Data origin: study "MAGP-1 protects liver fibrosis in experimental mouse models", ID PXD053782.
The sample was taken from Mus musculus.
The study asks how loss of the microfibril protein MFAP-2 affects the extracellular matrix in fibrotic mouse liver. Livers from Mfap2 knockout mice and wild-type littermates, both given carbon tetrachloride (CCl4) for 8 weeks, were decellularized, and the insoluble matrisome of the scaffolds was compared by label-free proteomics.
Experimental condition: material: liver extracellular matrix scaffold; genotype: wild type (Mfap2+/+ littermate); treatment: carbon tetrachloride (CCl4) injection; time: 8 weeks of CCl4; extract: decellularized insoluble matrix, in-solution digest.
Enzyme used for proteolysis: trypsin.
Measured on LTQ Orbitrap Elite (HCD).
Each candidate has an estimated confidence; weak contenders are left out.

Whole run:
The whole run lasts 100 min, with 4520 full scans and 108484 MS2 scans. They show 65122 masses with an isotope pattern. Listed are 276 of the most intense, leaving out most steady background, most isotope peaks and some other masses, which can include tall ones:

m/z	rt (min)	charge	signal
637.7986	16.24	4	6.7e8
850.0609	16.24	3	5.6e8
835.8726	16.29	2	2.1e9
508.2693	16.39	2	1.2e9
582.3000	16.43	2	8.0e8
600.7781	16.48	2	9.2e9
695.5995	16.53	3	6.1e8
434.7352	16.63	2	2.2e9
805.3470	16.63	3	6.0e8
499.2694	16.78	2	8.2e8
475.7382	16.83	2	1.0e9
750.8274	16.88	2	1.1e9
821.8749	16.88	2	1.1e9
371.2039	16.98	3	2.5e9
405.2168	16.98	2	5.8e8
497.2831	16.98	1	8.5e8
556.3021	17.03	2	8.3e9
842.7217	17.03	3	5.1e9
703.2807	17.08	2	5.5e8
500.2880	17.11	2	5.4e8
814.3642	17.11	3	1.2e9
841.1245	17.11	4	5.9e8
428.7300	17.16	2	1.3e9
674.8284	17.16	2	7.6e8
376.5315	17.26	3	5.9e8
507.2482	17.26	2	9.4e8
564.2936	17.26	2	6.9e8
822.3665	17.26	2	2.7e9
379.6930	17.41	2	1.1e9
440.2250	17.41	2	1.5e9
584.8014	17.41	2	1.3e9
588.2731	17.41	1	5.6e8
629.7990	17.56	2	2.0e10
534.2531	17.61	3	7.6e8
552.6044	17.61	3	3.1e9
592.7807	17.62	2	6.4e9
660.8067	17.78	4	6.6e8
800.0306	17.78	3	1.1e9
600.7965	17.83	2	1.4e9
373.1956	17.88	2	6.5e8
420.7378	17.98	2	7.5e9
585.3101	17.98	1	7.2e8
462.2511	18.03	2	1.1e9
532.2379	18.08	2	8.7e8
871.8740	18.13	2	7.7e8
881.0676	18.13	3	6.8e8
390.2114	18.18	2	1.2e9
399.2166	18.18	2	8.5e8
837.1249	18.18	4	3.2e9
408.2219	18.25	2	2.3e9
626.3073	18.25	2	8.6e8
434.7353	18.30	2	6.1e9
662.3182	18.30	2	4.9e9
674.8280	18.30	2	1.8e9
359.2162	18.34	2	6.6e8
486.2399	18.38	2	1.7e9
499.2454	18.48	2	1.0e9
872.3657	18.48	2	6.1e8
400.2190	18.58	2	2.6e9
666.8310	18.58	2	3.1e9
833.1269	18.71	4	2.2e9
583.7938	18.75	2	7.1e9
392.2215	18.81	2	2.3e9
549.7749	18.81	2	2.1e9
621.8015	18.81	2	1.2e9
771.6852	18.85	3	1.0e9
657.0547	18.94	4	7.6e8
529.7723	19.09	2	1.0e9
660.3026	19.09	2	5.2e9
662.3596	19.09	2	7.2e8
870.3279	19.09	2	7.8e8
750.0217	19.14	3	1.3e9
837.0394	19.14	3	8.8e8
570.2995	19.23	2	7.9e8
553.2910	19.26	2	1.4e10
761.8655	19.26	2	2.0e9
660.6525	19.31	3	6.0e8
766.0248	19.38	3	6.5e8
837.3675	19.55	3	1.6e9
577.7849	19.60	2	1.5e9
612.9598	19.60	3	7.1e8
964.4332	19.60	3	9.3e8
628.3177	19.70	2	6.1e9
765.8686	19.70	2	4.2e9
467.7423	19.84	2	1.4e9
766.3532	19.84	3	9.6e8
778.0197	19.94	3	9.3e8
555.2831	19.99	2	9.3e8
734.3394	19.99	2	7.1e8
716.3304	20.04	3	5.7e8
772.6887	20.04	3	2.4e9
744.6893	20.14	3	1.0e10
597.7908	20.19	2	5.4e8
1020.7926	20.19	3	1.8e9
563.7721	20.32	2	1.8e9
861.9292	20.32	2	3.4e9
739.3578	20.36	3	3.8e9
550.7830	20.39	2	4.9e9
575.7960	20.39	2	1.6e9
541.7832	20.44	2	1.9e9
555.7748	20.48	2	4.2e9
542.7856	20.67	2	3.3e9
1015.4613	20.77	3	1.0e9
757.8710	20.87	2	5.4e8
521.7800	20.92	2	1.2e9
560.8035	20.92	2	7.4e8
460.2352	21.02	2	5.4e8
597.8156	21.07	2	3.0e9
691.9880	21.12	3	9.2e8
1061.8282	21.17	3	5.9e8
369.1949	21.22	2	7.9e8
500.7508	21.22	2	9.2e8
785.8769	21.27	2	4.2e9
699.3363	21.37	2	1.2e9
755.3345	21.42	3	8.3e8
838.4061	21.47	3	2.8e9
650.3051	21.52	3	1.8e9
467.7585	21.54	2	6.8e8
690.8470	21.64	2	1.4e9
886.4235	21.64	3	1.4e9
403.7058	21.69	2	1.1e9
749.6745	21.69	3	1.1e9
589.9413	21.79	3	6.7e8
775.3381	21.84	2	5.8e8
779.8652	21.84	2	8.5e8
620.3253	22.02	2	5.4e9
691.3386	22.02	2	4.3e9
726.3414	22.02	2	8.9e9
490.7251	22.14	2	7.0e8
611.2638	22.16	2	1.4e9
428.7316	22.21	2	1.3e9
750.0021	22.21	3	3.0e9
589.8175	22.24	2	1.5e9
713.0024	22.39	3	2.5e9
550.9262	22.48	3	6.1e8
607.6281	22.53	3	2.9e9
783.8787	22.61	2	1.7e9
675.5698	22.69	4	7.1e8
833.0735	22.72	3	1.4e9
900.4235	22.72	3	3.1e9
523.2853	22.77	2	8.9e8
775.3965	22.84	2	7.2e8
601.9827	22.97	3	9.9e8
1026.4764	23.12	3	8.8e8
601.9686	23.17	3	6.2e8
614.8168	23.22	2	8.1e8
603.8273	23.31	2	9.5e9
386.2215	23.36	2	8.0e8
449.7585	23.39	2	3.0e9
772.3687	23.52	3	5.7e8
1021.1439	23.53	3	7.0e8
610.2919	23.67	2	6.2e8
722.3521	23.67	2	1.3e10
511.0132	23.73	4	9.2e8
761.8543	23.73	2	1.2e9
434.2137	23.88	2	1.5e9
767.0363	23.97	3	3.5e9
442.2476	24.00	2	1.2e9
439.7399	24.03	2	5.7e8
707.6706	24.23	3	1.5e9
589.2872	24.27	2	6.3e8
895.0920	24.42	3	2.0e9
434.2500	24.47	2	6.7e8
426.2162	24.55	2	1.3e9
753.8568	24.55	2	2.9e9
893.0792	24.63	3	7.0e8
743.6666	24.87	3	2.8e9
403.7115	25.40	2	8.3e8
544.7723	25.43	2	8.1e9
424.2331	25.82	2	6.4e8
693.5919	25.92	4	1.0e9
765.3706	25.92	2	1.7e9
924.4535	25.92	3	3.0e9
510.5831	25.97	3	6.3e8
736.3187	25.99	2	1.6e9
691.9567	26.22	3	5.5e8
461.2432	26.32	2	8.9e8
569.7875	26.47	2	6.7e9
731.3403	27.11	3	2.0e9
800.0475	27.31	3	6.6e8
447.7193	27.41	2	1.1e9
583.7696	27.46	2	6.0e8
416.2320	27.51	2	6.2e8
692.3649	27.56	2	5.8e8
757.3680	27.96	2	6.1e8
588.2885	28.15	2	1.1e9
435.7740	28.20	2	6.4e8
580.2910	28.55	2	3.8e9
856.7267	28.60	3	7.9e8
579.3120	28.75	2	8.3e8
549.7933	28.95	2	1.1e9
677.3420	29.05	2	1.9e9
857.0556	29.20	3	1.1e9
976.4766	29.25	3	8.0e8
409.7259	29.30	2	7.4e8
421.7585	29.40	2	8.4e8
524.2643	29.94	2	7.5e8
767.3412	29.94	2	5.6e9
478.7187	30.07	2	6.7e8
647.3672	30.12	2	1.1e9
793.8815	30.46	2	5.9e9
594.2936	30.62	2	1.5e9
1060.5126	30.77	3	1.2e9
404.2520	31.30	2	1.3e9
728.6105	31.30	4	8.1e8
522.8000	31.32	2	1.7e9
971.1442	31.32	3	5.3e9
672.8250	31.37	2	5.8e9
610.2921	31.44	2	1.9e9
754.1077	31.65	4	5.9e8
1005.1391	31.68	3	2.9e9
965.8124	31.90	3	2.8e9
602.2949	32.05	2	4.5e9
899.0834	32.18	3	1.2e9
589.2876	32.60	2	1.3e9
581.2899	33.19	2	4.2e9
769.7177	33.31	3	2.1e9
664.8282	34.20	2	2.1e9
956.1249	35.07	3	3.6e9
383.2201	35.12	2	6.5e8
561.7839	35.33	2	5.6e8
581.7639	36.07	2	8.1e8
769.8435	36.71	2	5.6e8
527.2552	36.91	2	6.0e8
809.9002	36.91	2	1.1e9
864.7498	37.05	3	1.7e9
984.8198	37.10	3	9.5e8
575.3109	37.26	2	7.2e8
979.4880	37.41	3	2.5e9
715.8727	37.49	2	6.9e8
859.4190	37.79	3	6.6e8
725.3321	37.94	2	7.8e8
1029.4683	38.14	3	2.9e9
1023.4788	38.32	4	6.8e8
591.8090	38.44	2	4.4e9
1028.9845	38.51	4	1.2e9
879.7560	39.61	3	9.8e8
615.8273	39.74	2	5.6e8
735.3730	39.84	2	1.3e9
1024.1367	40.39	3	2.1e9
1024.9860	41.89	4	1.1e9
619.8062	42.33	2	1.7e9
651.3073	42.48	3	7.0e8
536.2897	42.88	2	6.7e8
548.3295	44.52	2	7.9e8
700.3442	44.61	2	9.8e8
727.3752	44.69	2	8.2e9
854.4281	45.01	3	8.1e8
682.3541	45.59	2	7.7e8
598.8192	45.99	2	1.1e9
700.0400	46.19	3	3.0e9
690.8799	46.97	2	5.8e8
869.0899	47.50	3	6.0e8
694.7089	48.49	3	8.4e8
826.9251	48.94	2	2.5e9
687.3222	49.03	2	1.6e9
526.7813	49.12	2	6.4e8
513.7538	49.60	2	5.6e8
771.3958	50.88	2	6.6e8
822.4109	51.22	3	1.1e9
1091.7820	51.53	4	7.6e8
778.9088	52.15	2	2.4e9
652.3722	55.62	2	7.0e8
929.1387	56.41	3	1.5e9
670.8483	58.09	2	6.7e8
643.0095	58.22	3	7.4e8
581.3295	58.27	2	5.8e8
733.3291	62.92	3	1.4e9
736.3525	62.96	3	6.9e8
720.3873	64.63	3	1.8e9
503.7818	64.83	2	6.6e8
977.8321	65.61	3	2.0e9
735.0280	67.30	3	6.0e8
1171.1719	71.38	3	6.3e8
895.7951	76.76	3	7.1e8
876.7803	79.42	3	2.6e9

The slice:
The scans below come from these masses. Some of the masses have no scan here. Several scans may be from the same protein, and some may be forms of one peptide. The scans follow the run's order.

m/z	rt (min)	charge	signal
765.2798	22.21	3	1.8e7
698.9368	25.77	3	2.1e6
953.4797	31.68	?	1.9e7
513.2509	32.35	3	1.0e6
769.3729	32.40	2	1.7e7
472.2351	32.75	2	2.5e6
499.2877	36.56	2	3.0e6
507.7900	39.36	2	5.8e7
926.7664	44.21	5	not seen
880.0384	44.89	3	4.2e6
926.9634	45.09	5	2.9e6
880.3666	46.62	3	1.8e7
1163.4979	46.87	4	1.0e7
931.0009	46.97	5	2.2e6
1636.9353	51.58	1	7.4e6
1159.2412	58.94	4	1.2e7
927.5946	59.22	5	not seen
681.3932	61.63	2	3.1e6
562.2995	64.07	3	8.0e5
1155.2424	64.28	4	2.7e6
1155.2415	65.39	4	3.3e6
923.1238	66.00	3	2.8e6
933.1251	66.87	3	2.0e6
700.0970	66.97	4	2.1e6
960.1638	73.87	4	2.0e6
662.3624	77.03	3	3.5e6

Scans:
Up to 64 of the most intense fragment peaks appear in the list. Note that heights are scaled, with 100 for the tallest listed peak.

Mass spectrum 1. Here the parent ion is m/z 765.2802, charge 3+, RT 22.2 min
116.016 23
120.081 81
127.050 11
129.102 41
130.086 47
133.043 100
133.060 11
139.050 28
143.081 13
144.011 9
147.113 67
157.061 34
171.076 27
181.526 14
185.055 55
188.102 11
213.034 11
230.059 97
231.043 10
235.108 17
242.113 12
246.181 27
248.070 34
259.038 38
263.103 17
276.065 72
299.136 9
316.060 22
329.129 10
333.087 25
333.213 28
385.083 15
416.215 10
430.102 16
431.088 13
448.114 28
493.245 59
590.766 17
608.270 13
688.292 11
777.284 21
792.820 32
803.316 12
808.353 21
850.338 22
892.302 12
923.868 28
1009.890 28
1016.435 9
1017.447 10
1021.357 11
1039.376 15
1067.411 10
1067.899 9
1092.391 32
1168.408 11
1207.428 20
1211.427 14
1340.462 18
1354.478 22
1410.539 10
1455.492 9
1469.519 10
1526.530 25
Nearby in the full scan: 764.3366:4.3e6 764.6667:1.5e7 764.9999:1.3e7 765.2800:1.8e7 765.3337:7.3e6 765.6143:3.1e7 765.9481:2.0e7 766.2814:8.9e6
Peaks accounted for: 133.043 a1, 120.081 imm(F), 276.065 b2, 147.113 y1, 493.245 y4, 130.086 y1-NH3, 129.102 y1-H2O, 248.070 a2, 792.820 y13 2+, 333.213 y3, 448.114 b4, 1009.890 y17 2+, 923.868 y15 2+, 246.181 y2, 333.087 b3, 850.338 y14 2+, 808.353 y7, 235.108 DF-CO internal, 590.766 y10 2+, 263.103 DF internal, 430.102 b4-H2O, 608.270 y5, 892.302 b15-H2O 2+, 1067.411 y18 2+
Likeliest peptide: C(cam)DGDFDC(cam)EDRTDEAN(deam)C(cam)SVK, probability 0.99

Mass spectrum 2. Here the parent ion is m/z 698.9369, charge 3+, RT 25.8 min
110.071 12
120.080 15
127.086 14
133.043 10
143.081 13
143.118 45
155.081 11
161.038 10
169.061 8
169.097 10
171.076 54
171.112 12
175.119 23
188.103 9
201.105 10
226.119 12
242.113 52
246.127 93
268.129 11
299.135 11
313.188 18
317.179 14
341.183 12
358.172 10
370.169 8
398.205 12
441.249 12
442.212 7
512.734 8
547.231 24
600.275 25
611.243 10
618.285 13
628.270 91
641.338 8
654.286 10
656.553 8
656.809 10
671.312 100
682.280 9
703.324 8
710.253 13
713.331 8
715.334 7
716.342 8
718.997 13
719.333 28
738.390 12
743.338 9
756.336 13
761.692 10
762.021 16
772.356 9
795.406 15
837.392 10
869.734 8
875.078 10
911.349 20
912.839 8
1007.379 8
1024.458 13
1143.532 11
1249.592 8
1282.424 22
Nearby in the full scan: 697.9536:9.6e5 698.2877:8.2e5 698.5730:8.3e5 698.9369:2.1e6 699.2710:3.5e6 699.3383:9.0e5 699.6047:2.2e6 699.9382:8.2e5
Peaks accounted for: 246.127 a2, 547.231 y4, 175.119 y1, 1282.424 y10, 911.349 y15 2+, 120.080 imm(F), 710.253 y11 2+, 110.071 imm(H), 133.043 a1, 370.169 y3-NH3, 1007.379 y8, 442.212 b4
Likeliest peptide: C(cam)IPASFHC(cam)DEESDC(cam)PDR, probability 0.90

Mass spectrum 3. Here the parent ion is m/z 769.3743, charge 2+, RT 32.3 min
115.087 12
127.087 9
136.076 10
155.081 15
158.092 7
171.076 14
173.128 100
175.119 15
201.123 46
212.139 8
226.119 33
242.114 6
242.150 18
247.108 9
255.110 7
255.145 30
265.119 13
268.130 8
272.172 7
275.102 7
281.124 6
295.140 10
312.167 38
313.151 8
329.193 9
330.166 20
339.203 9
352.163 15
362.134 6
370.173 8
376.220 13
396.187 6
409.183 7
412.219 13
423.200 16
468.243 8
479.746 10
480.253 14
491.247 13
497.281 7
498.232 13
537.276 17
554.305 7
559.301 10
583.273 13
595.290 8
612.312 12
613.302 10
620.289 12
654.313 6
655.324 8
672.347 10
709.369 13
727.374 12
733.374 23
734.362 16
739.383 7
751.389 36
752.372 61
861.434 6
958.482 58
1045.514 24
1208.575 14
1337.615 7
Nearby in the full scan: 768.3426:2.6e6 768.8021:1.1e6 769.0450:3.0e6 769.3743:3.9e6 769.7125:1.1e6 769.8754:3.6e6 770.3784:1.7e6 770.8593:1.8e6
Peaks accounted for: 173.128 a2, 958.482 y9, 201.123 b2, 1045.514 y10, 733.374 y7, 330.166 b3, 1208.575 y11, 491.247 y5, 376.220 y4, 583.273 PQLED internal, 620.289 y6, 479.746 y9 2+, 295.140 SPQ-H2O internal, 136.076 imm(Y), 339.203 PQL internal, 468.243 PQLE internal, 313.151 SPQ internal, 1337.615 y12, 861.434 y8, 654.313 PQLEDA internal
Likeliest peptide: SIEYSPQLEDASAK, probability 0.99

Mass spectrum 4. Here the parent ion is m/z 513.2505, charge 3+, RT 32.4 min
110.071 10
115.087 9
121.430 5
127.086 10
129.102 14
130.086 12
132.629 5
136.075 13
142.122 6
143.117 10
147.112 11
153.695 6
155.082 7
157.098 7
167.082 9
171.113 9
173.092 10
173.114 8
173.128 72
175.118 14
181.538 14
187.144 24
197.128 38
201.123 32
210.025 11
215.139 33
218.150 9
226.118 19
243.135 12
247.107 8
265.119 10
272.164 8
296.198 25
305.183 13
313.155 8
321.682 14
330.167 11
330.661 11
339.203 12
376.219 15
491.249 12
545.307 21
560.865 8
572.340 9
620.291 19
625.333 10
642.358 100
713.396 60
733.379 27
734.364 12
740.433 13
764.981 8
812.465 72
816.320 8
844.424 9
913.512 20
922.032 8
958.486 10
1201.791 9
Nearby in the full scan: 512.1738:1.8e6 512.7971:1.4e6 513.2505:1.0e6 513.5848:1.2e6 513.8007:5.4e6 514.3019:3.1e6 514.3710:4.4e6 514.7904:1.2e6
The same neutral mass as scan 3, at another charge and at about the same time. The peaks in common include that scan's b2, b3, y4, y5, y6, y7 and y9.
Peaks accounted for: 173.128 a2, 201.123 b2, 733.379 y7, 620.291 y6, 376.219 y4, 129.102 y1-H2O, 136.075 imm(Y), 305.183 y3, 339.203 PQL internal, 130.086 y1-NH3, 491.249 y5, 330.167 b3, 147.112 y1, 958.486 y9, 218.150 y2
Likeliest peptide: SIEYSPQLEDASAK, probability 0.99
Probable second peptide in the scan: ITVAPGALER, charge 2, m/z 513.80; its peaks: 175.118 y1, 215.139 b2, 545.307 y5, 642.358 y6, 713.396 y7, 812.465 y8, 913.512 y9

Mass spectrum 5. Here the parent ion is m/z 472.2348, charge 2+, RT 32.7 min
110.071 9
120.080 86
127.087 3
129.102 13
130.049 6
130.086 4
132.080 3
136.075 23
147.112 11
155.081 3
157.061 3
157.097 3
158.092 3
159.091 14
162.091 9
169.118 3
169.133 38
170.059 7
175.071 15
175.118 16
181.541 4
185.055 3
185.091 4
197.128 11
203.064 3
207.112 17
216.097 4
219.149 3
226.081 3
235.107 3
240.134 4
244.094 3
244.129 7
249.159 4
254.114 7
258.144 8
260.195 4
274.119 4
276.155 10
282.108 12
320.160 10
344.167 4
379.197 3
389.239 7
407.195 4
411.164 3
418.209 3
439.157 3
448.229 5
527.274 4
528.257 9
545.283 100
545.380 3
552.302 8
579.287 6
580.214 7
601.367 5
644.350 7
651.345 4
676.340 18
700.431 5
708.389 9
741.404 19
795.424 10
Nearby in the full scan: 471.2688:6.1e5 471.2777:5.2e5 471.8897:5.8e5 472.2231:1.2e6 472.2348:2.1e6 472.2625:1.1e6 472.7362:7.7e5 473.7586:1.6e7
Peaks accounted for: 545.283 y4, 741.404 y6, 175.118 y1, 175.071 a2, 159.091 imm(W), 282.108 b3-H2O, 528.257 y4-NH3, 644.350 y5, 448.229 y3, 344.167 y2-NH3, 527.274 y4-H2O, 158.092 y1-NH3, 203.064 b2, 185.055 b2-H2O
Likeliest peptide: DSPVPSWR, probability 0.99
Probable second peptide in the scan: FSGVYLEK, charge 2, m/z 471.75; its peaks: 147.112 y1, 235.107 b2, 276.155 y2, 389.239 y3, 552.302 y4, 708.389 y6, 795.424 y7

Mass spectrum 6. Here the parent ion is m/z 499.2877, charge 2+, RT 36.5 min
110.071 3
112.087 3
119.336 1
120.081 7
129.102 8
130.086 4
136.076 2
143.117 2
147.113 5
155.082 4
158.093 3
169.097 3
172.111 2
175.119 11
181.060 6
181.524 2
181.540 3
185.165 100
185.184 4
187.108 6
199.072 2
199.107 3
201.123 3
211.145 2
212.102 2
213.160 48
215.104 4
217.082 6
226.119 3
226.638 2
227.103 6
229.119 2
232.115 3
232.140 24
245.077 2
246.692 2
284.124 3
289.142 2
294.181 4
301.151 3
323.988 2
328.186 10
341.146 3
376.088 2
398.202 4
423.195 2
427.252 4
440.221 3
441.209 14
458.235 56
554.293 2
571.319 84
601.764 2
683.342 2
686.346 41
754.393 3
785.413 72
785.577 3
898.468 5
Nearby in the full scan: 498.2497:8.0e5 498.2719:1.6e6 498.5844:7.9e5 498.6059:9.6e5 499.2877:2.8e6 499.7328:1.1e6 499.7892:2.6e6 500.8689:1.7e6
Peaks accounted for: 185.165 a2, 571.319 y5, 785.413 y7, 458.235 y4, 213.160 b2, 686.346 y6, 232.140 y2, 441.209 y4-NH3, 175.119 y1, 328.186 IVD internal, 227.103 PE internal, 187.108 VD-CO internal, 427.252 b4, 215.104 VD internal, 112.087 imm(R-NH3), 201.123 DI-CO internal, 440.221 y4-H2O, 284.124 PEG internal, 158.093 y1-NH3, 199.107 PE-CO internal, 554.293 y5-NH3, 229.119 DI internal, 211.145 IP internal
Likeliest peptide: VIVDIPEGR, probability 0.99

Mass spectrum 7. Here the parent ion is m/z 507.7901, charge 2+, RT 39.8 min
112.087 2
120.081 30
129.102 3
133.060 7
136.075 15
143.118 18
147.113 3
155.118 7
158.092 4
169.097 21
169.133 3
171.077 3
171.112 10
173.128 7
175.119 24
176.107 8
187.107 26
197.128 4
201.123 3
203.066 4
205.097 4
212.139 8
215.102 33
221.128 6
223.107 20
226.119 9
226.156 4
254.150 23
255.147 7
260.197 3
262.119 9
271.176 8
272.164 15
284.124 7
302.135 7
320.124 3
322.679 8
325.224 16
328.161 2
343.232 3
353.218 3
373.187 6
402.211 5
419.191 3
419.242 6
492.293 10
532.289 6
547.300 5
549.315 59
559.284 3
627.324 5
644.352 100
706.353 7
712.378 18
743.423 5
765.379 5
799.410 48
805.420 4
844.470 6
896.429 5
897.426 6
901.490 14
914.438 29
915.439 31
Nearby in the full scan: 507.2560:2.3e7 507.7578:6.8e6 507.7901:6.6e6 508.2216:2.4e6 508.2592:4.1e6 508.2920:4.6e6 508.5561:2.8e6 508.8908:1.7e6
Peaks accounted for: 644.352 y5, 120.081 imm(F), 175.119 y1, 254.150 b3-H2O, 143.118 a2, 272.164 b3, 901.490 y8, 171.112 b2, 322.679 y5 2+, 255.147 y2-NH3, 419.242 y3, 373.187 PQF internal, 844.470 y7, 547.300 y4, 402.211 y3-NH3, 627.324 y5-NH3, 158.092 y1-NH3, 353.218 b4-H2O, 112.087 imm(R-NH3)
Likeliest peptide: LGTVPQFPR, probability 0.99
Probable second peptide in the scan: VDSYGGFLR, charge 2, m/z 507.26; its peaks: 215.102 b2, 302.135 b3, 492.293 y4, 549.315 y5, 712.378 y6, 799.410 y7, 914.438 y8

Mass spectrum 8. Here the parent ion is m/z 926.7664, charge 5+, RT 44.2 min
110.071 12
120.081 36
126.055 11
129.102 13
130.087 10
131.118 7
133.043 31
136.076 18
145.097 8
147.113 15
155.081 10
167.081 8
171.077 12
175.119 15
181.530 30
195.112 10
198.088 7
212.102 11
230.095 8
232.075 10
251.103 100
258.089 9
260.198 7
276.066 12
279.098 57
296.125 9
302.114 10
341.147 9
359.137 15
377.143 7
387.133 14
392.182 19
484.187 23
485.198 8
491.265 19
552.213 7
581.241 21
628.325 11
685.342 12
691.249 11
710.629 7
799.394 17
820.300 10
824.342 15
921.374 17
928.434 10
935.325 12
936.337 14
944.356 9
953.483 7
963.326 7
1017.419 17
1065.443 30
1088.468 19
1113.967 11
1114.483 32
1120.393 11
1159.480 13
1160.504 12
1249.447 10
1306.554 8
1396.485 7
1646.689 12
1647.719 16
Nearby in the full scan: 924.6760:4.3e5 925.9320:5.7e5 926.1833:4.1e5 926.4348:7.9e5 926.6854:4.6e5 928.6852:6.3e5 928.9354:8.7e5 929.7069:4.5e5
Peaks accounted for: 251.103 a2, 279.098 b2, 120.081 imm(F), 133.043 imm(C(cam)), 1065.443 y18 2+, 484.187 PPC(cam)E internal, 581.241 PPPC(cam)E internal, 392.182 b3, 491.265 y4, 1088.468 y9, 136.076 imm(Y), 799.394 y7, 147.113 y1, 387.133 PC(cam)E internal, 1159.480 y10, 129.102 y1-H2O, 276.066 C(cam)D internal, 1646.689 y14, 110.071 imm(H), 685.342 y6, 1113.967 y19 2+, 628.325 y5, 212.102 PN internal, 928.434 y8, 195.112 PP internal, 130.087 y1-NH3, 232.075 C(cam)A internal, 258.089 PC(cam) internal, 341.147 EPN internal, 230.095 PC(cam)-CO internal, 1306.554 y11, 552.213 b4, 710.629 y18 3+, 260.198 y2
Likeliest peptide: DYLC(cam)DGQEDC(cam)RDGSDELGC(cam)ASPPPC(cam)EPNEFAC(cam)ENGHC(cam)ALK, probability 0.90

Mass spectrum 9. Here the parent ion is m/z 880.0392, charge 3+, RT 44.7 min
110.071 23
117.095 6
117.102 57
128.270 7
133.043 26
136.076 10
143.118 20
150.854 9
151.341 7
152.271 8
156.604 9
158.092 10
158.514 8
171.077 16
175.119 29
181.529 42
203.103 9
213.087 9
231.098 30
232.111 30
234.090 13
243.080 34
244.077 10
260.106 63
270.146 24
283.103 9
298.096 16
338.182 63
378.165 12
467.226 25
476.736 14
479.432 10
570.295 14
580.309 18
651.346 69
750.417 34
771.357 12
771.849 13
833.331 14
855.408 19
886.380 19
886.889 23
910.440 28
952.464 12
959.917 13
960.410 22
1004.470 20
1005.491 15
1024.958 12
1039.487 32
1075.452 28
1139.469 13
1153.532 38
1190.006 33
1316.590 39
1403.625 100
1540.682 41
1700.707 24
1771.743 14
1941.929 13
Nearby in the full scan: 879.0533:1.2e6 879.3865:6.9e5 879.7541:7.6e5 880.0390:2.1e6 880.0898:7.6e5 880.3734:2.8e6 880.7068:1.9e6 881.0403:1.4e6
Peaks accounted for: 1403.625 y11, 651.346 y5, 260.106 b2, 338.182 y2, 1540.682 y12, 1316.590 y10, 1153.532 y9, 750.417 y6, 1190.006 y19 2+, 1039.487 y8, 231.098 TE internal, 232.111 a2, 175.119 y1, 910.440 y7, 133.043 imm(C(cam)), 467.226 y3, 1700.707 y13, 886.889 y14 2+ isotope, 110.071 imm(H), 886.380 y14 2+, 580.309 y4, 298.096 C(cam)H internal, 1771.743 y14, 959.917 y15 2+, 1139.469 y18 2+, 378.165 TEF internal, 158.092 y1-NH3, 136.076 imm(Y), 203.103 TE-CO internal, 213.087 TE-H2O internal
Likeliest peptide: VC(cam)TETEFAC(cam)HSYNEC(cam)VALEYR, probability 0.99

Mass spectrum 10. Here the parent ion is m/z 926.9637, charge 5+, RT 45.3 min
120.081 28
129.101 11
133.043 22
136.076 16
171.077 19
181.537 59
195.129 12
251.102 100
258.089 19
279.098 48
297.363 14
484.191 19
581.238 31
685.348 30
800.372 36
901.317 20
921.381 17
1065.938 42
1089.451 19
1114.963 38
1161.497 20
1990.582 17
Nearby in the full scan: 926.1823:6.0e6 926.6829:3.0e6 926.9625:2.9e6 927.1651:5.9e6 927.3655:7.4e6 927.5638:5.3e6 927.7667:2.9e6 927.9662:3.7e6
Against scan 8, the neutral mass is about 0.99 Da heavier. Recurring here: that scan's b2 and y6. Moved by the same mass, divided by the ion's charge: that scan's y7 to 800.372, y9 to 1089.451, y18 2+ to 1065.938.
Peaks accounted for: 251.102 a2, 279.098 b2, 1065.938 y18 2+, 800.372 y7, 581.238 PPPC(cam)E internal, 685.348 y6, 120.081 imm(F), 133.043 imm(C(cam)), 258.089 PC(cam) internal, 484.191 PPC(cam)E internal, 1089.451 y9, 136.076 imm(Y), 129.101 y1-H2O
Likeliest peptide: DYLC(cam)DGQEDC(cam)RDGSDELGC(cam)ASPPPC(cam)EPNEFAC(cam)EN(deam)GHC(cam)ALK, probability 0.60

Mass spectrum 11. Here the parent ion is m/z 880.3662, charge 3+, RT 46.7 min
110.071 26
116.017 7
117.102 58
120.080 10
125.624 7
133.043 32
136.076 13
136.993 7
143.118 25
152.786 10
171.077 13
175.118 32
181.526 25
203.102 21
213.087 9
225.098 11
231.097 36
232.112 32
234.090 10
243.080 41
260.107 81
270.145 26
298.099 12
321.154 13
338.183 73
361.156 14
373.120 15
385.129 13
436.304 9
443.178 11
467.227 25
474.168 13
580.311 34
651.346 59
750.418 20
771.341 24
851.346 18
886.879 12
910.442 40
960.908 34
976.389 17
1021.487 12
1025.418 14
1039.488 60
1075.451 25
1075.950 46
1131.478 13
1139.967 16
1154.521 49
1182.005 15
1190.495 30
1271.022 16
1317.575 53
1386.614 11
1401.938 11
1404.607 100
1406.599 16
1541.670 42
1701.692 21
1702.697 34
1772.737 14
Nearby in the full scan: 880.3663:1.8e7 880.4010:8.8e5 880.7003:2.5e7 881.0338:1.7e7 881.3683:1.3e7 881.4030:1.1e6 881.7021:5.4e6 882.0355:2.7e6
Against scan 9, the neutral mass is about 0.98 Da heavier. Recurring here: that scan's y1, y2, y3, y4, y5, y6, y7 and y8. Moved by the same mass: that scan's y9 to 1154.521, y10 to 1317.575, y11 to 1404.607, y12 to 1541.670, y13 to 1701.692.
Peaks accounted for: 1404.607 y11, 260.107 b2, 338.183 y2, 1039.488 y8, 651.346 y5, 1317.575 y10, 1154.521 y9, 1075.950 y17 2+ isotope, 1541.670 y12, 910.442 y7, 231.097 TE internal, 1702.697 y13 isotope, 580.311 y4, 133.043 imm(C(cam)), 232.112 a2, 175.118 y1, 1190.495 y19 2+, 110.071 imm(H), 1075.451 y17 2+, 467.227 y3, 771.341 y12 2+, 203.102 TE-CO internal, 1701.692 y13, 750.418 y6, 851.346 y13 2+, 1139.967 y18 2+, 1182.005 y19-NH3 2+, 361.156 b3, 1772.737 y14, 136.076 imm(Y), 321.154 y2-NH3, 385.129 C(cam)HS internal, 1131.478 y18-NH3 2+, 298.099 C(cam)H internal, 886.879 y14 2+, 1021.487 y8-H2O, 1386.614 y11-H2O, 225.098 HS internal, 120.080 imm(F), 213.087 TE-H2O internal
Likeliest peptide: VC(cam)TETEFAC(cam)HSYN(deam)EC(cam)VALEYR, probability 0.99

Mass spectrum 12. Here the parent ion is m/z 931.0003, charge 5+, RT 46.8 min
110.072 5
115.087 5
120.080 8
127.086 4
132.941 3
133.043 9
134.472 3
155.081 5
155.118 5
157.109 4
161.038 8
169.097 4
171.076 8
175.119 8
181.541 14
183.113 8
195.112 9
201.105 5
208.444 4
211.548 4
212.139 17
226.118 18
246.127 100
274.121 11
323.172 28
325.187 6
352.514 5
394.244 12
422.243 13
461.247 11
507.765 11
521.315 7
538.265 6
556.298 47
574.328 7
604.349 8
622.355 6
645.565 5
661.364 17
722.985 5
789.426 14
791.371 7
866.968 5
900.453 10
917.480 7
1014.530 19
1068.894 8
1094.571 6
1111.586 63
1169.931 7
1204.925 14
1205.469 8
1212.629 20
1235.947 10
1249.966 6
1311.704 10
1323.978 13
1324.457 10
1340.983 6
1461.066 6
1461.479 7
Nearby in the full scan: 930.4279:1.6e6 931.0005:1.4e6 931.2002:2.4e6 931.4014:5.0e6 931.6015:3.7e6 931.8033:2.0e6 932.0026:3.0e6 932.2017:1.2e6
Peaks accounted for: 246.127 a2, 1111.586 y10, 556.298 y10 2+, 323.172 PPQ internal, 1212.629 y11, 1014.530 y9, 226.118 PQ internal, 661.364 y6, 789.426 y7, 422.243 PPQV internal, 507.765 y9 2+, 461.247 y4, 274.121 b2, 900.453 y8-NH3, 1311.704 y12, 133.043 a1, 195.112 PP internal, 120.080 imm(F), 175.119 y1, 917.480 y8, 574.328 y5, 622.355 PPQVVT internal, 1094.571 y10-NH3, 325.187 PQV internal, 538.265 PPQQS internal, 866.968 y16 2+, 110.072 imm(H), 169.097 PA internal, 157.109 y1-H2O
Likeliest peptide: C(cam)IPASFHC(cam)DEESDC(cam)PDRSDEFGC(cam)M(ox)PPQVVTPPQQSIQASR, probability 0.90

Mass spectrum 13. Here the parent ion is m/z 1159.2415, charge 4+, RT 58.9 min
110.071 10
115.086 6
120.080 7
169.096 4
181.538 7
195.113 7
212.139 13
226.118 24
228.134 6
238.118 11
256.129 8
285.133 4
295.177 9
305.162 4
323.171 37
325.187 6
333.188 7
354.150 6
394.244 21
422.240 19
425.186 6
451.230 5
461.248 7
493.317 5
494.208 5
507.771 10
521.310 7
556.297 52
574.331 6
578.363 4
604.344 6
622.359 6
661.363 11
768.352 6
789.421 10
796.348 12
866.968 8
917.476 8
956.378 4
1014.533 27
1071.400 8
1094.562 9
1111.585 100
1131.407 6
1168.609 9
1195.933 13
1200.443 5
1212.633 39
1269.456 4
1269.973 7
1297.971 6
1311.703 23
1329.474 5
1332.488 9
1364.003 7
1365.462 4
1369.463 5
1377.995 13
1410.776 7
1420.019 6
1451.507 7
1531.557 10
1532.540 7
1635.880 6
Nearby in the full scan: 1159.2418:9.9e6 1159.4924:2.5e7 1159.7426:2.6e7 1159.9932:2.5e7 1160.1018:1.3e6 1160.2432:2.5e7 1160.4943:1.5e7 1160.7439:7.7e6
Compared with scan 12, the neutral mass is about 17.03 Da lighter. The peaks in common include that scan's y8, y9, y9 2+, y10, y10 2+, y11, y12 and y16 2+.
Peaks accounted for: 1111.585 y10, 556.297 y10 2+, 1212.633 y11, 323.171 PPQ internal, 1014.533 y9, 226.118 PQ internal, 1311.703 y12, 422.240 PPQV internal, 1195.933 b20 2+, 1377.995 b23 2+, 796.348 b7, 238.118 PAS-H2O internal, 661.363 y6, 1531.557 b13, 789.421 y7, 507.771 y9 2+, 110.071 imm(H), 1094.562 y10-NH3, 256.129 PAS internal, 1071.400 b9, 866.968 y16 2+, 917.476 y8, 521.310 PPQVV internal, 195.113 PP internal, 333.188 y3, 1410.776 y13, 1451.507 b24 2+, 120.080 imm(F), 461.248 y4, 325.187 PQV internal, 425.186 b4, 354.150 b3, 1297.971 b22 2+, 228.134 QV internal, 574.331 y5, 768.352 a7, 1635.880 y15, 1131.407 b19 2+, 622.359 PPQVVT internal, 1200.443 b10, 494.208 b5-H2O, 451.230 PPQQ internal, 1329.474 b11, 169.096 PA internal, 285.133 FH internal, 1269.456 b21 2+, 956.378 b8
Likeliest peptide: C(pyrocam)IPASFHC(cam)DEESDC(cam)PDRSDEFGC(cam)M(ox)PPQVVTPPQQSIQASR, probability 0.70

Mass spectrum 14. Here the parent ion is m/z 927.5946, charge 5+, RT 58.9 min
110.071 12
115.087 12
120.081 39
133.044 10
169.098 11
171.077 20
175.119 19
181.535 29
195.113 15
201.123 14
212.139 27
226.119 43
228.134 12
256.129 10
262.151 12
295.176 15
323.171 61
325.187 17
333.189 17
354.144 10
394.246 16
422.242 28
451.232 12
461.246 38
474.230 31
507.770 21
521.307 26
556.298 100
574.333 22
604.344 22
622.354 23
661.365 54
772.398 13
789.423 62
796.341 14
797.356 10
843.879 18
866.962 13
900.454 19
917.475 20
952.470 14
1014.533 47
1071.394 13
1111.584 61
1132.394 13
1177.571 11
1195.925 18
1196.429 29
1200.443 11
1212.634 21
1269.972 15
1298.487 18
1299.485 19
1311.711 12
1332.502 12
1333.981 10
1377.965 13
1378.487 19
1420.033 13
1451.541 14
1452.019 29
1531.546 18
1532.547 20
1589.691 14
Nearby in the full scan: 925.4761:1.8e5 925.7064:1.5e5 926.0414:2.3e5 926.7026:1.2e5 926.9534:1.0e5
Peaks accounted for: 556.298 y10 2+, 789.423 y7, 1111.584 y10, 323.171 PPQ internal, 661.365 y6, 1014.533 y9, 226.119 PQ internal, 120.081 imm(F), 461.246 y4, 1196.429 b20 2+ isotope, 422.242 PPQV internal, 521.307 PPQVV internal, 622.354 PPQVVT internal, 574.333 y5, 507.770 y9 2+, 1212.634 y11, 917.475 y8, 1532.547 b13 isotope, 900.454 y8-NH3, 175.119 y1, 1531.546 b13, 1195.925 b20 2+, 333.189 y3, 325.187 PQV internal, 195.113 PP internal, 796.341 b7, 201.123 VT internal, 866.962 y16 2+, 772.398 y7-NH3, 1071.394 b9, 262.151 y2, 110.071 imm(H), 1311.711 y12, 451.232 PPQQ internal, 228.134 QV internal, 169.098 PA internal, 1200.443 b10, 256.129 PAS internal, 354.144 b3, 133.044 imm(C(cam))
Likeliest peptide: C(pyrocam)IPASFHC(cam)DEESDC(cam)PDRSDEFGC(cam)M(ox)PPQVVTPPQQSIQASR, probability 0.25

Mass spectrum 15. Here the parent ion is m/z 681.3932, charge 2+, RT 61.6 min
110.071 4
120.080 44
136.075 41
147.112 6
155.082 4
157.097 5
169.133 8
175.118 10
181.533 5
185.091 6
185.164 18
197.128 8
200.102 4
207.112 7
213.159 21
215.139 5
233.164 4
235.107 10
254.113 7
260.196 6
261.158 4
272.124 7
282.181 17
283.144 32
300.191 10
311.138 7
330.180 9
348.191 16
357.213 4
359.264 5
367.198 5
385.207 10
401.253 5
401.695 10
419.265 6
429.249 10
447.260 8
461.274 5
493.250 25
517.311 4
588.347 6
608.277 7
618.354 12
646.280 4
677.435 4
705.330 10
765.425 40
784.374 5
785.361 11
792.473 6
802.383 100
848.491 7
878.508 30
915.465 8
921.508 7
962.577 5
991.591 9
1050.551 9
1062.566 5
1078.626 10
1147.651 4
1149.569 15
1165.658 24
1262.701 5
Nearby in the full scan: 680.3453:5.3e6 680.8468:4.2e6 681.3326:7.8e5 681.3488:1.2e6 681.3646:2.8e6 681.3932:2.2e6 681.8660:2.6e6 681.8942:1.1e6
Peaks accounted for: 120.080 imm(F), 765.425 y6, 878.508 y7, 1165.658 y10, 618.354 y5, 385.207 PSSL internal, 1078.626 y9, 175.118 y1, 991.591 y8, 169.133 a2, 197.128 b2, 272.124 PSS internal, 254.113 PSS-H2O internal, 1262.701 y11, 461.274 SLIF internal, 1147.651 y10-H2O, 517.311 y4
Likeliest peptide: VPSSLIFTIQTR, probability 0.99
Probable second peptide in the scan: VLSFIPPDGNFR, charge 2, m/z 681.36; its peaks: 213.159 b2, 300.191 b3, 447.260 b4, 493.250 y4, 608.277 y5, 705.330 y6, 802.383 y7, 915.465 y8, 1149.569 y10

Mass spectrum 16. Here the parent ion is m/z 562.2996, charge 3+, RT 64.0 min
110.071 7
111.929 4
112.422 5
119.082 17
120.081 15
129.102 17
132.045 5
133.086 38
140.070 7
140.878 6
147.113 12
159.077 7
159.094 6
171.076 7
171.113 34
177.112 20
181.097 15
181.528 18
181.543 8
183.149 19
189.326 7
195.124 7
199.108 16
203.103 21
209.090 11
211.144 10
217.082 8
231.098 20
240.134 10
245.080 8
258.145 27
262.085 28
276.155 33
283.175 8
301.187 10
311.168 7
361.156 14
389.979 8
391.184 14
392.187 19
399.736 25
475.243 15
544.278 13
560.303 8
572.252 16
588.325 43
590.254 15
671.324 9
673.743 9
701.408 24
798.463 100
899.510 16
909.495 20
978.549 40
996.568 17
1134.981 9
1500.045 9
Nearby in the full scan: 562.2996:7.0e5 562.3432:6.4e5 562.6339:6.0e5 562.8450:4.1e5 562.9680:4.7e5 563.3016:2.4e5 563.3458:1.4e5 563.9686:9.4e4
Peaks accounted for: 798.463 y6, 588.325 y4, 978.549 y8-H2O, 262.085 b2, 258.145 TGV internal, 399.736 y6 2+, 701.408 y5, 996.568 y8, 899.510 y7, 572.252 b6-H2O, 590.254 b6, 475.243 y3, 361.156 b3, 240.134 TGV-H2O internal, 671.324 b7-H2O, 159.094 imm(W)
Likeliest peptide: TC(cam)VATGVPTPIINWR, probability 0.99

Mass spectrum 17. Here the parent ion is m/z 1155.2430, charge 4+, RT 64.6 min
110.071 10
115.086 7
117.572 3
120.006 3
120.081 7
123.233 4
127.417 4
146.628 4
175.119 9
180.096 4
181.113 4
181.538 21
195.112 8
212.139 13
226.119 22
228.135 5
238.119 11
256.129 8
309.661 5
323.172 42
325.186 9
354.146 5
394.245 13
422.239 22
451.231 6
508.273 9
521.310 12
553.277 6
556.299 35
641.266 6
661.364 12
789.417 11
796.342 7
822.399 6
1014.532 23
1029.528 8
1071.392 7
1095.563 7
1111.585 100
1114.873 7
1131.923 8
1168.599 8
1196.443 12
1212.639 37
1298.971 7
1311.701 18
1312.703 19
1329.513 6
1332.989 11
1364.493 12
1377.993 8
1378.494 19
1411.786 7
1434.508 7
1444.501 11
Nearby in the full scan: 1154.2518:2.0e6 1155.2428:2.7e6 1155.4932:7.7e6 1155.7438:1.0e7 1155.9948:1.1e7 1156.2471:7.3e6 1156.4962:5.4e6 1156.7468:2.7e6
Peaks accounted for: 1111.585 y10, 323.172 PPQ internal, 1212.639 y11, 556.299 y10 2+, 1014.532 y9, 226.119 PQ internal, 422.239 PPQV internal, 1378.494 b23 2+ isotope, 1312.703 y12 isotope, 1311.701 y12, 661.364 y6, 521.310 PPQVV internal, 789.417 y7, 238.119 PAS-H2O internal, 110.071 imm(H), 175.119 y1, 325.186 PQV internal, 1377.993 b23 2+, 256.129 PAS internal, 195.112 PP internal, 1434.508 b24-H2O 2+, 1071.392 b9, 120.081 imm(F), 796.342 b7, 1329.513 b11, 641.266 b6-H2O, 451.231 PPQQ internal, 228.135 QV internal, 354.146 b3
Likeliest peptide: C(pyrocam)IPASFHC(cam)DEESDC(cam)PDRSDEFGC(cam)MPPQVVTPPQQSIQASR, probability 0.35

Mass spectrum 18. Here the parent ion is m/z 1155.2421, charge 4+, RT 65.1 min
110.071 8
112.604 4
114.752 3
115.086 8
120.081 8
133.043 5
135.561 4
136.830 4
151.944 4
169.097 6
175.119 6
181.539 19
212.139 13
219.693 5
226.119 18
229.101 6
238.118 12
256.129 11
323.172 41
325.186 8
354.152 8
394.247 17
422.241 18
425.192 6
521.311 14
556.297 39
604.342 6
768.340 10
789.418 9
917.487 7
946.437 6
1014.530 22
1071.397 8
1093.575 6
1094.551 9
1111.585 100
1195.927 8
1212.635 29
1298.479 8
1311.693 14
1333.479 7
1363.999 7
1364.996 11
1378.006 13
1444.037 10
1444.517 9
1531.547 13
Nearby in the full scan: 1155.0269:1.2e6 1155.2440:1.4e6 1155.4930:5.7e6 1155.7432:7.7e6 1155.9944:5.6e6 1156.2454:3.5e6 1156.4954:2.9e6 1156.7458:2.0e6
Peaks accounted for: 1111.585 y10, 323.172 PPQ internal, 556.297 y10 2+, 1212.635 y11, 1014.530 y9, 422.241 PPQV internal, 226.119 PQ internal, 1311.693 y12, 521.311 PPQVV internal, 1531.547 b13, 1378.006 b23 2+, 238.118 PAS-H2O internal, 256.129 PAS internal, 1094.551 y10-NH3, 789.418 y7, 1071.397 b9, 354.152 b3, 1195.927 b20 2+, 325.186 PQV internal, 120.081 imm(F), 110.071 imm(H), 917.487 y8, 1093.575 y10-H2O, 169.097 PA internal, 425.192 b4, 175.119 y1, 229.101 a2, 133.043 imm(C(cam))
Likeliest peptide: C(pyrocam)IPASFHC(cam)DEESDC(cam)PDRSDEFGC(cam)MPPQVVTPPQQSIQASR, probability 0.35

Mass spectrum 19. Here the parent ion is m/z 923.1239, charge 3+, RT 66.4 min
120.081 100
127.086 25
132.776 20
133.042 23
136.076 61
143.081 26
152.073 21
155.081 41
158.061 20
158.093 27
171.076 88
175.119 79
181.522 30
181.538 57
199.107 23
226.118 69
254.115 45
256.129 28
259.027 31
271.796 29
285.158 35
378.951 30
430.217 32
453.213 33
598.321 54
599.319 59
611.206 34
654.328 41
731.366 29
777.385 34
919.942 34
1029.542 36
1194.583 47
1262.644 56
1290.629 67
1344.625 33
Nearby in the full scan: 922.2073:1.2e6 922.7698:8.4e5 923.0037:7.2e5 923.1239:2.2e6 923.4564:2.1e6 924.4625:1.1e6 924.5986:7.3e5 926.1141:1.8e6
Peaks accounted for: no assignments
Likeliest peptide: no confident match

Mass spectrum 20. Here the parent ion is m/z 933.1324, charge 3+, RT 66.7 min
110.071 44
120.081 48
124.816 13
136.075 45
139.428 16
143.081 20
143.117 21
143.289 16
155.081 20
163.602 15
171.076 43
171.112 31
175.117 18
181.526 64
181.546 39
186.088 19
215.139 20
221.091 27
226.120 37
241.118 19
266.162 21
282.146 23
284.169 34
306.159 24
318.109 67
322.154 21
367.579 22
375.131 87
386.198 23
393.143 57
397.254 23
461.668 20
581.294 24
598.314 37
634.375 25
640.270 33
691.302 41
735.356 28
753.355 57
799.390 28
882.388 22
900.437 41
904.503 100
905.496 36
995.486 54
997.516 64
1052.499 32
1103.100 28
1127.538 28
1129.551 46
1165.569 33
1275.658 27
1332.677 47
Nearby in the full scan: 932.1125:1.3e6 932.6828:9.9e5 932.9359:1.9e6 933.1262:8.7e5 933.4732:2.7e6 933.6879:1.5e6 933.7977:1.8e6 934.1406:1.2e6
Peaks accounted for: 753.355 b7, 995.486 b9, 120.081 imm(F), 1129.551 y10, 110.071 imm(H), 900.437 y8, 284.169 y2, 640.270 b6, 1165.569 b11, 1052.499 b10, 735.356 b7-H2O, 799.390 y7, 1275.658 b12-H2O, 397.254 y3, 266.162 y2-H2O
Likeliest peptide: GDTHTQILEGLQFNLTQTSEADIHK with an M+1 precursor, probability 0.90

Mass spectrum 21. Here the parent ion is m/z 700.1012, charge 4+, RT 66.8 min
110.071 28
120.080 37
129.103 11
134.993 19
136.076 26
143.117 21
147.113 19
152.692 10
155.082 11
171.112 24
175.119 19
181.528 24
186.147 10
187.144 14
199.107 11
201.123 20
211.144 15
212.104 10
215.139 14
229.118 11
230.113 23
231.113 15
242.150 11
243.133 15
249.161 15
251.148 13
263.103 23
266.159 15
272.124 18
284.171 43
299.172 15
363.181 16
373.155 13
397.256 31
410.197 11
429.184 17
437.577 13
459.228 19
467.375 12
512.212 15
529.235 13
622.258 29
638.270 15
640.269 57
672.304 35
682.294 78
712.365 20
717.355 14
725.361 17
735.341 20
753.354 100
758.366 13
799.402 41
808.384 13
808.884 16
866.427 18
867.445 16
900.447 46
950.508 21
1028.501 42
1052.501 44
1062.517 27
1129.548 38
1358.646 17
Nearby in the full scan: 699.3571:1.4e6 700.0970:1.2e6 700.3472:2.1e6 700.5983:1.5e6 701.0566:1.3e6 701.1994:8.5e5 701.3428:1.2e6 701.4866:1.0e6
Peaks accounted for: 753.354 b7, 640.269 b6, 900.447 y8, 1052.501 b10, 284.171 y2, 1028.501 y9, 799.402 y7, 1129.548 y10, 120.080 imm(F), 397.256 y3, 622.258 b6-H2O, 110.071 imm(H), 171.112 GL internal, 230.113 TQ internal, 143.117 GL-CO internal, 712.365 y6, 735.341 b7-H2O, 201.123 DI-CO internal, 147.113 y1, 866.427 b8, 725.361 a7, 266.159 y2-H2O, 512.212 b5, 243.133 LE internal, 299.172 GLQ internal, 187.144 LT-CO internal, 215.139 LT internal, 251.148 IH internal, 242.150 QI internal, 129.103 y1-H2O, 229.118 DI internal, 212.104 TQ-H2O internal
Likeliest peptide: GDTHTQILEGLQFNLTQTSEADIHK with an M+1 precursor, probability 0.99

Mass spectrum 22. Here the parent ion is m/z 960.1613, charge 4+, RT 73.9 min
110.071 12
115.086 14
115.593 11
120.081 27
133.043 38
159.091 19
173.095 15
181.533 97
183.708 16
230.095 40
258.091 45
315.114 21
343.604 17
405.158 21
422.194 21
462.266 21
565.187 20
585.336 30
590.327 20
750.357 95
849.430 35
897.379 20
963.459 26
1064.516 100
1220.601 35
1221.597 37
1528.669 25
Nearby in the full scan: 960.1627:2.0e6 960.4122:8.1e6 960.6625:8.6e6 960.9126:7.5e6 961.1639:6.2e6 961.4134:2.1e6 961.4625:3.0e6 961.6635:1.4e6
Peaks accounted for: 1064.516 y9, 750.357 y6, 258.091 PC(cam) internal, 230.095 PC(cam)-CO internal, 133.043 imm(C(cam)), 1221.597 y11 isotope, 849.430 y7, 1220.601 y11, 120.081 imm(F), 963.459 y8, 462.266 y4, 315.114 b3, 405.158 PC(cam)F internal, 565.187 PC(cam)FC(cam) internal, 590.327 y5, 110.071 imm(H)
Likeliest peptide: GPC(cam)PDGHFYLEDSASC(cam)LPC(cam)FC(cam)FGVTNVC(cam)QSSLR, probability 0.90

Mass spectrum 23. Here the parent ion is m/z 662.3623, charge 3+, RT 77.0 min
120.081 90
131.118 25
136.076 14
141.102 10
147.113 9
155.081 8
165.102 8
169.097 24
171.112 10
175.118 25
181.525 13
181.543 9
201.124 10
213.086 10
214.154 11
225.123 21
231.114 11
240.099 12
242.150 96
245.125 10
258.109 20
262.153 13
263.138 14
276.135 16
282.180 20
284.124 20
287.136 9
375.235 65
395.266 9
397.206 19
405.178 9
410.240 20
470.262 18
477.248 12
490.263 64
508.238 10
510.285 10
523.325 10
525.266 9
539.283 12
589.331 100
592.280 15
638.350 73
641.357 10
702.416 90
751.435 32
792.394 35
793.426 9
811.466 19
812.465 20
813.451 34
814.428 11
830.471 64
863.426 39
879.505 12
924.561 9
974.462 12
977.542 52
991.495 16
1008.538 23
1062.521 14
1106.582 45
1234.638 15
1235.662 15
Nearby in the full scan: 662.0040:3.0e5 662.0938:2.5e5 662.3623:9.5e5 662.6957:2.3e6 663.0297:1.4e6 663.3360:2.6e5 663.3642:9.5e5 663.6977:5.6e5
Peaks accounted for: 589.331 y5, 242.150 b2, 702.416 y6, 120.081 imm(F), 638.350 b6, 375.235 y3, 490.263 y4, 830.471 y7, 977.542 y8, 1106.582 y9, 813.451 y7-NH3, 751.435 b7, 175.118 y1, 169.097 PA internal, 1008.538 b9, 225.123 b2-NH3, 812.465 y7-H2O, 410.240 PALQ internal, 282.180 PAL internal, 284.124 DPA internal, 258.109 QE internal, 397.206 IDPA internal, 470.262 b4, 276.135 FQ internal, 1234.638 y10, 262.153 y2, 539.283 PALQE internal, 240.099 QE-H2O internal, 214.154 a2, 141.102 PA-CO internal, 201.124 LS internal, 213.086 DP internal, 245.125 y2-NH3, 405.178 QEF internal
Likeliest peptide: LQIDPALQEFQLVDLSR, probability 0.99

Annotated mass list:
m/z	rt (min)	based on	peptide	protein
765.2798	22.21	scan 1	C(cam)DGDFDC(cam)EDRTDEAN(deam)C(cam)SVK	Hspg2
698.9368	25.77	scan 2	C(cam)IPASFHC(cam)DEESDC(cam)PDR	Hspg2
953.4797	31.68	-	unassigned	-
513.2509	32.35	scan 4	SIEYSPQLEDASAK	Hspg2
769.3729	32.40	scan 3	SIEYSPQLEDASAK	Hspg2
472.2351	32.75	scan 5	DSPVPSWR	Oasl1
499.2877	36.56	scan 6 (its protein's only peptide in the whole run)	VIVDIPEGR	Sh3d19 (rests on one peptide)
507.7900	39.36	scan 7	LGTVPQFPR	Hspg2
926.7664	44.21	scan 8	DYLC(cam)DGQEDC(cam)RDGSDELGC(cam)ASPPPC(cam)EPNEFAC(cam)ENGHC(cam)ALK	Hspg2
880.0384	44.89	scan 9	VC(cam)TETEFAC(cam)HSYNEC(cam)VALEYR	Hspg2
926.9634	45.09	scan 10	DYLC(cam)DGQEDC(cam)RDGSDELGC(cam)ASPPPC(cam)EPNEFAC(cam)EN(deam)GHC(cam)ALK (uncertain)	Hspg2, if the peptide is right
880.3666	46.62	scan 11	VC(cam)TETEFAC(cam)HSYN(deam)EC(cam)VALEYR	Hspg2
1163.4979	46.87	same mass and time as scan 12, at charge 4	C(cam)IPASFHC(cam)DEESDC(cam)PDRSDEFGC(cam)M(ox)PPQVVTPPQQSIQASR	Hspg2
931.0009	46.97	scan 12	C(cam)IPASFHC(cam)DEESDC(cam)PDRSDEFGC(cam)M(ox)PPQVVTPPQQSIQASR	Hspg2
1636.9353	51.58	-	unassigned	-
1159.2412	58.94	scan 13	C(pyrocam)IPASFHC(cam)DEESDC(cam)PDRSDEFGC(cam)M(ox)PPQVVTPPQQSIQASR (uncertain)	Hspg2, if the peptide is right
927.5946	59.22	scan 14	C(pyrocam)IPASFHC(cam)DEESDC(cam)PDRSDEFGC(cam)M(ox)PPQVVTPPQQSIQASR (only a guess)	Hspg2, if the peptide is right
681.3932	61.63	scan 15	VPSSLIFTIQTR	Oasl1
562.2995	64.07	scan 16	TC(cam)VATGVPTPIINWR	Hspg2
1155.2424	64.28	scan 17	C(pyrocam)IPASFHC(cam)DEESDC(cam)PDRSDEFGC(cam)MPPQVVTPPQQSIQASR (only a guess)	Hspg2, if the peptide is right
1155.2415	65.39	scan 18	C(pyrocam)IPASFHC(cam)DEESDC(cam)PDRSDEFGC(cam)MPPQVVTPPQQSIQASR (only a guess)	Hspg2, if the peptide is right
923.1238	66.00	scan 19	unassigned	-
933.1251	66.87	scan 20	GDTHTQILEGLQFNLTQTSEADIHK with an M+1 precursor	Serpina1d (or a close relative)
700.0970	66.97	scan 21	GDTHTQILEGLQFNLTQTSEADIHK with an M+1 precursor	Serpina1d (or a close relative)
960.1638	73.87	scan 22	GPC(cam)PDGHFYLEDSASC(cam)LPC(cam)FC(cam)FGVTNVC(cam)QSSLR	Hspg2
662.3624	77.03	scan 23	LQIDPALQEFQLVDLSR	Hspg2

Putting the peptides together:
- Scans 1, 2, 3, 4, 7, 8, 9, 11, 12, 16, 22 and 23: 10 peptides of Basement membrane-specific heparan sulfate proteoglycan core protein (Hspg2, E9PZ16). These scans cover residues 93-106, 189-218, 301-340, 344-362, 381-420, 427-441, 503-535 and 571-587 of its 4383 residues. Scans 10, 13, 14, 17 and 18 may belong here too.
- Scans 5 and 15: 2 peptides of 2'-5'-oligoadenylate synthase-like protein 1 (Oasl1, Q8VI94). These scans cover residues 132-143 and 336-343 of its 511 residues.